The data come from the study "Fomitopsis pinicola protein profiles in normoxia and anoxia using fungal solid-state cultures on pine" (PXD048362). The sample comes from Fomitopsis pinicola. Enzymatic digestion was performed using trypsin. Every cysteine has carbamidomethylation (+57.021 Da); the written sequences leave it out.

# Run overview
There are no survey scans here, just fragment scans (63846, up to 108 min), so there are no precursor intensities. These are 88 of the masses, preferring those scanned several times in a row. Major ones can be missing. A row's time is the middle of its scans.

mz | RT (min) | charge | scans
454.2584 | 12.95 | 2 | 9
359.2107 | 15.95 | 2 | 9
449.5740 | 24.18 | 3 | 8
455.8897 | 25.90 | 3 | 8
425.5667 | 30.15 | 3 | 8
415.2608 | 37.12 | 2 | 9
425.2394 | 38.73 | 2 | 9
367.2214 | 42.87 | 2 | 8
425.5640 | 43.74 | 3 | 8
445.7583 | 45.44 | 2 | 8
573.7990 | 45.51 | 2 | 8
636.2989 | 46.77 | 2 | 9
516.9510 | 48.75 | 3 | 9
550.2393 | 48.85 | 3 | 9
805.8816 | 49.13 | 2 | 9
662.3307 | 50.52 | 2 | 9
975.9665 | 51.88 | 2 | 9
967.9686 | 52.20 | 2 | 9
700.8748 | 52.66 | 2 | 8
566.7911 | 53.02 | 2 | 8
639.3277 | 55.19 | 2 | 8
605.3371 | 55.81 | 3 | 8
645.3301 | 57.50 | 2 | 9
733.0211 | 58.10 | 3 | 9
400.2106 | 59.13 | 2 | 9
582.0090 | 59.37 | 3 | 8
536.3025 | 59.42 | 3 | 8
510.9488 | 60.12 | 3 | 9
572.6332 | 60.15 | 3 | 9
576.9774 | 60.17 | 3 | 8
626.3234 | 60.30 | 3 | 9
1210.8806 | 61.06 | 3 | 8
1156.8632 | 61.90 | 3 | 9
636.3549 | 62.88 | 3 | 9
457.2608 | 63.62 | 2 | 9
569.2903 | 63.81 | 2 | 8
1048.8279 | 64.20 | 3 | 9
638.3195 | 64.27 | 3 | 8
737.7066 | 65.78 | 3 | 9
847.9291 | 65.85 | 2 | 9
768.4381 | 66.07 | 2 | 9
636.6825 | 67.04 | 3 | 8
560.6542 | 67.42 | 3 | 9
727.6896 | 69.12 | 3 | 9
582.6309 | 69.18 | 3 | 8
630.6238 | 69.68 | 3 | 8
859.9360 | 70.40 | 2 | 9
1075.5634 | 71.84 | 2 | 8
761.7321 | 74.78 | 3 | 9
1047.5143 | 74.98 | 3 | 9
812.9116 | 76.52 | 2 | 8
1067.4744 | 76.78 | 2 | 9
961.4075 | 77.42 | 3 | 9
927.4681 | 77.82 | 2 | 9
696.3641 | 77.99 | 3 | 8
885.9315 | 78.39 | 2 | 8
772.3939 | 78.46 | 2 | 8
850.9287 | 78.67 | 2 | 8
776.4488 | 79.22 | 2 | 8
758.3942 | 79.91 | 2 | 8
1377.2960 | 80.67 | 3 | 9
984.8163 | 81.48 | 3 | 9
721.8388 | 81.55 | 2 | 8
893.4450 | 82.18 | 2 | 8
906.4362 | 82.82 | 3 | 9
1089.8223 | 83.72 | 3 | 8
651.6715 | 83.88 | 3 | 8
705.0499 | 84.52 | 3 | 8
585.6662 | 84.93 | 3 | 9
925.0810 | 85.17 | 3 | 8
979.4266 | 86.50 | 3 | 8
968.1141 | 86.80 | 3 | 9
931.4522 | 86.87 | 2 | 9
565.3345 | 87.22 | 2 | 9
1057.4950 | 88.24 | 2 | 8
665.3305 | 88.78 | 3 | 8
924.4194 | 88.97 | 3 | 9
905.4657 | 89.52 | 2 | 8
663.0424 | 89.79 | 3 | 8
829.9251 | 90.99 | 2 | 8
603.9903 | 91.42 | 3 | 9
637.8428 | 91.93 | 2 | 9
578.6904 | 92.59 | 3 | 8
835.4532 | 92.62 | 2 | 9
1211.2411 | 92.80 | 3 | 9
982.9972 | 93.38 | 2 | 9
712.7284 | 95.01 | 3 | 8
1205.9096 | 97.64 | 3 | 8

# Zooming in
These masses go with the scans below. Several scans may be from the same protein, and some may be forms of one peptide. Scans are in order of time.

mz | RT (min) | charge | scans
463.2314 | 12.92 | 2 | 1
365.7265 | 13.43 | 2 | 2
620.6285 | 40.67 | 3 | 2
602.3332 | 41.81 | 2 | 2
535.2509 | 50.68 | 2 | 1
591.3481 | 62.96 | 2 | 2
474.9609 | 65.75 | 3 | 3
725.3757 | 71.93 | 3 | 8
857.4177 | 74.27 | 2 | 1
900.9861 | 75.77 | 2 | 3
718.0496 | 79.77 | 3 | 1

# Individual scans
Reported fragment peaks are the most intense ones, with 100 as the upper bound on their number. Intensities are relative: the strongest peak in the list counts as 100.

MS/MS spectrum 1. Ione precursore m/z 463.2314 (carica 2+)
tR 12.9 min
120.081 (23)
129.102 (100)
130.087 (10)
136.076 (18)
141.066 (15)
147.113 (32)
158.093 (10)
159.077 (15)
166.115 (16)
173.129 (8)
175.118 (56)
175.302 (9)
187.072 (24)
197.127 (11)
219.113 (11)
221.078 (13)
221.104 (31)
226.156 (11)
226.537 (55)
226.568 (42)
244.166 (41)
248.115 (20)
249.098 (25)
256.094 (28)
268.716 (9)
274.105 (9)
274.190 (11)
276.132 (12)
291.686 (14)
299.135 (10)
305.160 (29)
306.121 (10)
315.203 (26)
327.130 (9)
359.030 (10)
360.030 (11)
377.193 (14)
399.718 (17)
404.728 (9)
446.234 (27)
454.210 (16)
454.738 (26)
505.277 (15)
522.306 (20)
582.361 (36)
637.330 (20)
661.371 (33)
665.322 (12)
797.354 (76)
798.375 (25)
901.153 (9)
Assignments:
120.081  imm F
158.093  y1-NH3
175.118  y1
274.190  y2
505.277  y4-NH3
522.306  y4
637.330  y5
797.354  y6
Matches:
#1 KCDTFVR 0.98

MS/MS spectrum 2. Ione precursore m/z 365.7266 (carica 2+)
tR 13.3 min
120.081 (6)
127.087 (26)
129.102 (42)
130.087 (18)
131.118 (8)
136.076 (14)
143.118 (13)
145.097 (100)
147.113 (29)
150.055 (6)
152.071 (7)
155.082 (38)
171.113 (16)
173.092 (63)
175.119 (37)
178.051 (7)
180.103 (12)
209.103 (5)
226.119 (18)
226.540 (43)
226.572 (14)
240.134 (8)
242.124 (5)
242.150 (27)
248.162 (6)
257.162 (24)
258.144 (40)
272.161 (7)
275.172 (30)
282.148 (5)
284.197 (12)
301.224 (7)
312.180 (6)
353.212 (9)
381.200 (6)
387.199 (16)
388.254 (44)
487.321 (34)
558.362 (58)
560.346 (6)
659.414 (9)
Assignments:
129.102  y1-H2O
130.087  y1-NH3
143.118  int. AV-CO
145.097  a2
147.113  y1
155.082  b2-H2O
171.113  int. AV
173.092  b2
226.119  b3-H2O
242.150  int. LQ
257.162  y2-H2O
258.144  y2-NH3
272.161  int. TAV
275.172  y2
284.197  int. AVL
388.254  y3
487.321  y4
558.362  y5
659.414  y6
Matches:
#1 ATAVLQK 0.99

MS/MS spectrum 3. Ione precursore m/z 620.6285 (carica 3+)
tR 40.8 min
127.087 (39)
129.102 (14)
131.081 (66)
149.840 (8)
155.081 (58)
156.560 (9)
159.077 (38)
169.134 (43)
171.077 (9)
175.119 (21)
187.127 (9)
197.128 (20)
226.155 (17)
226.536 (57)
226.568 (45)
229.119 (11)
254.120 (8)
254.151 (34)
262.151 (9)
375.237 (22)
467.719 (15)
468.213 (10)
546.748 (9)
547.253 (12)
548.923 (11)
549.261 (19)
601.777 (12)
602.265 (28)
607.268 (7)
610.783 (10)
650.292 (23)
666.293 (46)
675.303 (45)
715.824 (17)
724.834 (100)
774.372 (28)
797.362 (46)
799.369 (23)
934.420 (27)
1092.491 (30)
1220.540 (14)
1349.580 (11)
Assignments:
127.087  int. GP-CO
131.081  a2
155.081  int. GP
159.077  b2
169.134  int. PV-CO
175.119  y1
197.128  int. PV
229.119  int. VE
254.151  int. GPV
262.151  y2
375.237  y3
467.719  y7(2+)
546.748  y9(2+)
547.253  y9(2+) M+1
601.777  y10-H2O(2+)
602.265  y10-NH3(2+)
610.783  y10(2+)
650.292  y5
666.293  y11-H2O(2+)
675.303  y11(2+)
715.824  y12-H2O(2+)
724.834  y12(2+)
774.372  y13(2+)
797.362  y6
934.420  y7
1092.491  y9
1220.540  y10
1349.580  y11
Matches:
#1 SAGPVVEQGTHFCDLSR 0.99

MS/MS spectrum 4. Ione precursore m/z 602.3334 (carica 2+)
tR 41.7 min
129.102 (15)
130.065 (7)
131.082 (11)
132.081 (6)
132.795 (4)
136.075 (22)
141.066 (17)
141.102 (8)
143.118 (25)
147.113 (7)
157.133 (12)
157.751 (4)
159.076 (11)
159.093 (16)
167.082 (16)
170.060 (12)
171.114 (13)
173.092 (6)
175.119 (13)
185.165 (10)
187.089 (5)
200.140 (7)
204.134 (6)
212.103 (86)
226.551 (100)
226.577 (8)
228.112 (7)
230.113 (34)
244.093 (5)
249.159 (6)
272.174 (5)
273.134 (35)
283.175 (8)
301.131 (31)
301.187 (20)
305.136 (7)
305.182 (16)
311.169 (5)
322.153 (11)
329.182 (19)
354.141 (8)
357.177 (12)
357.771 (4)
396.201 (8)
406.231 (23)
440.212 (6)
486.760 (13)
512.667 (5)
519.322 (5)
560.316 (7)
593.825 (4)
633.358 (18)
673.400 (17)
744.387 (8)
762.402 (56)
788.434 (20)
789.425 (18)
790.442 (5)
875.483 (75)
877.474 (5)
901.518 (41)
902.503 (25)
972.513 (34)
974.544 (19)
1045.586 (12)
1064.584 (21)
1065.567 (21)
Assignments:
129.102  y1-H2O
131.082  a2
141.066  b2-H2O
147.113  y1
159.076  b2
204.134  y2
212.103  b3-H2O
230.113  b3
301.187  a4
305.182  y3
311.169  b4-H2O
329.182  b4
357.177  int. IEN
406.231  y4
519.322  y5
593.825  p-NH3(2+)
633.358  y6
744.387  y7-H2O
762.402  y7
875.483  y8
974.544  y9
1045.586  y10
Matches:
#1 GTAVIENLTTGK 0.99

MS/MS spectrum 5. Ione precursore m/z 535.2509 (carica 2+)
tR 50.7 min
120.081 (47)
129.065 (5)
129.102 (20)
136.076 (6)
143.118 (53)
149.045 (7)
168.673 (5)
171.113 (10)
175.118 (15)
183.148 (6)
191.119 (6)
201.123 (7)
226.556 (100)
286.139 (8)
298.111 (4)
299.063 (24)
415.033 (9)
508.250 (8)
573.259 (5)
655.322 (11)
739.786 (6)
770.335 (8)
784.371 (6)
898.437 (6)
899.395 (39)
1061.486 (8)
Assignments:
120.081  imm F
143.118  a2
171.113  b2
175.118  y1
286.139  b3
508.250  y4
655.322  y5
784.371  y6
899.395  y7
Matches:
#1 AVDEFGFER 0.99

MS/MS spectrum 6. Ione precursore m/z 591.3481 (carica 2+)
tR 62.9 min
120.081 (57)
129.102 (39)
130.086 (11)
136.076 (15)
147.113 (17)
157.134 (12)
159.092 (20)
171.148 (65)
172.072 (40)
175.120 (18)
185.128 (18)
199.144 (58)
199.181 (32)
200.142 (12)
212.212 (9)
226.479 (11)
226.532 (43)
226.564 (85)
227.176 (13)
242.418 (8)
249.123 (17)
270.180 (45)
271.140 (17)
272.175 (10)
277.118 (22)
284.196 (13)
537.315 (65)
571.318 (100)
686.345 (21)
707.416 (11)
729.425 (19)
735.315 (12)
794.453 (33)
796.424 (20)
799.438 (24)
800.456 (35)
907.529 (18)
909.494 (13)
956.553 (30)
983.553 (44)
Assignments:
171.148  a2
175.120  y1
199.144  b2
270.180  b3
284.196  int. VAL
571.318  y5
686.345  y6
799.438  y7
983.553  y9
Matches:
#1 VVALIDPAIDR 0.99

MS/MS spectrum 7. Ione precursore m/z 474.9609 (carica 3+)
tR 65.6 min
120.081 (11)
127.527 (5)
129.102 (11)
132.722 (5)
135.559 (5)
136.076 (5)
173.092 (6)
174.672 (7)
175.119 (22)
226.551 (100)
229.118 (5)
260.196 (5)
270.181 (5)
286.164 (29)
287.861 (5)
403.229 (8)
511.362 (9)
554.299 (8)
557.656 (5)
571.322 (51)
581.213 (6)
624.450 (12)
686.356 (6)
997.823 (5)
Compared with scan 6, this peptide measures about 241.18 Da heavier. Recurring here: scan 6's y1, y5 and y6. Shifted by that mass: scan 6's b3 to 511.362 (b5 here).
Assignments:
175.119  y1
229.118  int. ID
270.181  int. VVA
286.164  y5(2+)
403.229  y3
511.362  b5
554.299  y5-NH3
571.322  y5
624.450  b6
686.356  y6
Matches:
#1 LKVVALIDPAIDR 0.99

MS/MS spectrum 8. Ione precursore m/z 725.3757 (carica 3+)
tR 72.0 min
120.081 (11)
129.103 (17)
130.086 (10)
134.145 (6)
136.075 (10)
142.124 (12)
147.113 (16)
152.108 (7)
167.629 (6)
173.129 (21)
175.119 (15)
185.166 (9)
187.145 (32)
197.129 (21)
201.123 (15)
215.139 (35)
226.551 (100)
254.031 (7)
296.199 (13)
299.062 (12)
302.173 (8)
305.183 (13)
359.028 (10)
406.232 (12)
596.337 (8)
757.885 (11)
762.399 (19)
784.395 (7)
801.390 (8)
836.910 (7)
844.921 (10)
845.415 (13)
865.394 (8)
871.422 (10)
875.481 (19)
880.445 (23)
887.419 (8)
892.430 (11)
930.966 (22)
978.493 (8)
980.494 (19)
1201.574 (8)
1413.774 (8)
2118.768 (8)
Assignments:
129.103  y1-H2O
130.086  y1-NH3
147.113  y1
173.129  int. TV-CO
187.145  a2
197.129  b2-H2O
201.123  int. TV
215.139  b2
296.199  b3-H2O
302.173  int. TVT
305.183  y3
406.232  y4
757.885  y15(2+)
784.395  y7
801.390  y16(2+)
844.921  y17(2+)
845.415  y17(2+) M+1
871.422  y18-H2O(2+)
880.445  y18(2+)
930.966  y19(2+)
980.494  y20(2+)
Matches:
#1 LTVTASSTTSGTAVIENLTTGK, carrying a sodium ion in place of a proton (+21.982 Da) at an undetermined site 0.40

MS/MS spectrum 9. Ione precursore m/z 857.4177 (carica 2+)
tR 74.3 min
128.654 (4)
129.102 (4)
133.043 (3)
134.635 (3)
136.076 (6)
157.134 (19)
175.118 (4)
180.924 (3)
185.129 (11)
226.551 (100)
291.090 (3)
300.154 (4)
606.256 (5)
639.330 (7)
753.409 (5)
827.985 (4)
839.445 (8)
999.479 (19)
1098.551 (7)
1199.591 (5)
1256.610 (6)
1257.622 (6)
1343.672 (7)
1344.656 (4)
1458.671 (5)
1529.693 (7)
Assignments:
133.043  imm C(cam)
136.076  imm Y
157.134  a2
175.118  y1
185.129  b2
300.154  int. IAD
639.330  y5
839.445  y7
999.479  y8
1098.551  y9
1199.591  y10
1256.610  y11
1257.622  y11 M+1
1458.671  y13
1529.693  y14
Matches:
#1 AIADSGTVCSIGYMLR 0.99

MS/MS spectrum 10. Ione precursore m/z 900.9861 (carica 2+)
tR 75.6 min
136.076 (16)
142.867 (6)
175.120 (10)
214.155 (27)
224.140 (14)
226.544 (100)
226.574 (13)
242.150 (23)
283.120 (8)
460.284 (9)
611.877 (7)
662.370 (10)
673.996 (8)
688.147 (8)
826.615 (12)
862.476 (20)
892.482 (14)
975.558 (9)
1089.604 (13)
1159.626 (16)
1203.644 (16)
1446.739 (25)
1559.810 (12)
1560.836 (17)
Assignments:
175.120  y1
214.155  a2
224.140  b2-H2O
242.150  b2
460.284  y4
662.370  y6
862.476  y8
892.482  p-NH3(2+)
975.558  y9
1089.604  y10
1203.644  y11
1446.739  y13
1559.810  y14
Matches:
#1 QIINENNLTVMATIAR 0.99

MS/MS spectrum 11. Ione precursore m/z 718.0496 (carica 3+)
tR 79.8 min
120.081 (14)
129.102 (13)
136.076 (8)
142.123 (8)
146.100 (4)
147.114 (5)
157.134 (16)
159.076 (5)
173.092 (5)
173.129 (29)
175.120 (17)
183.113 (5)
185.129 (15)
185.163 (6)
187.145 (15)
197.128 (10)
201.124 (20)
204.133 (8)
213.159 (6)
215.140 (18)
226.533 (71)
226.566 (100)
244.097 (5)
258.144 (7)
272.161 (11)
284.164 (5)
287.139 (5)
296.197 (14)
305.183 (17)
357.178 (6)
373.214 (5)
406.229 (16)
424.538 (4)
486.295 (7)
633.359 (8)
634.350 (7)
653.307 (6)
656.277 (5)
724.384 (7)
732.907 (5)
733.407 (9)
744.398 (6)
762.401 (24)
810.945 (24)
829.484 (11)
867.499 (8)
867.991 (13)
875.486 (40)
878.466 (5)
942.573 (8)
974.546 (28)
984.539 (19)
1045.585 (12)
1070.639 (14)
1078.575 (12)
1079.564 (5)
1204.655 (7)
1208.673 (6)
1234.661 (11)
Against scan 4, this peptide measures about 948.47 Da heavier. Shared peaks include scan 4's y2, y3, y4, y6, y7, y8, y9 and y10.
Assignments:
129.102  y1-H2O
147.114  y1
187.145  a2
197.128  b2-H2O
204.133  y2
215.140  b2
272.161  int. VTA
296.197  b3-H2O
305.183  y3
357.178  int. IEN
406.229  y4
486.295  b5
633.359  y6
744.398  y7-H2O
762.401  y7
875.486  y8
974.546  y9
1045.585  y10
Matches:
#1 LTVTASSTTSGTAVIENLTTGK 0.99

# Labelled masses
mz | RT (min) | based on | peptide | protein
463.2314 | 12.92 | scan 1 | KCDTFVR | NAD binding dehydrogenase (S8ETQ8)
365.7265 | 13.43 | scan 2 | ATAVLQK | NAD binding dehydrogenase (S8ETQ8)
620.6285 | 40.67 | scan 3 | SAGPVVEQGTHFCDLSR | NAD binding dehydrogenase (S8ETQ8)
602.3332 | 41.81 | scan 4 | GTAVIENLTTGK | Aspergillopepsin (S8EAB0)
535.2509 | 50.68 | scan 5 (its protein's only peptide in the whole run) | AVDEFGFER | FAD/NAD-binding domain-containing protein (S8ETJ1) (rests on one peptide)
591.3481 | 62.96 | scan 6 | VVALIDPAIDR | NAD binding dehydrogenase (S8ETQ8)
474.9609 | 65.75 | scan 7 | LKVVALIDPAIDR | NAD binding dehydrogenase (S8ETQ8)
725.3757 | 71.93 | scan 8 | LTVTASSTTSGTAVIENLTTGK plus a sodium ion in place of a proton (+21.982 Da), site not determined (only a guess) | Aspergillopepsin (S8EAB0), if the peptide is right
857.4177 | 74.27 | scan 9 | AIADSGTVCSIGYMLR | NAD binding dehydrogenase (S8ETQ8)
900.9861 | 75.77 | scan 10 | QIINENNLTVMATIAR | NAD binding dehydrogenase (S8ETQ8)
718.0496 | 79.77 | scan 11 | LTVTASSTTSGTAVIENLTTGK | Aspergillopepsin (S8EAB0)

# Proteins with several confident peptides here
- Scans 1, 2, 3, 6, 7, 9 and 10: 7 peptides of NAD binding dehydrogenase (FOMPIDRAFT_1021223, S8ETQ8, Fomitopsis schrenkii). These scans cover residues 95-121, 203-218, 228-243 and 262-278 of its 446 residues.
- Scans 4 and 11: 2 peptides of Aspergillopepsin (FOMPIDRAFT_1119172, S8EAB0, Fomitopsis schrenkii). These scans cover residues 154-175 of its 259 residues. Scan 8 may belong here too.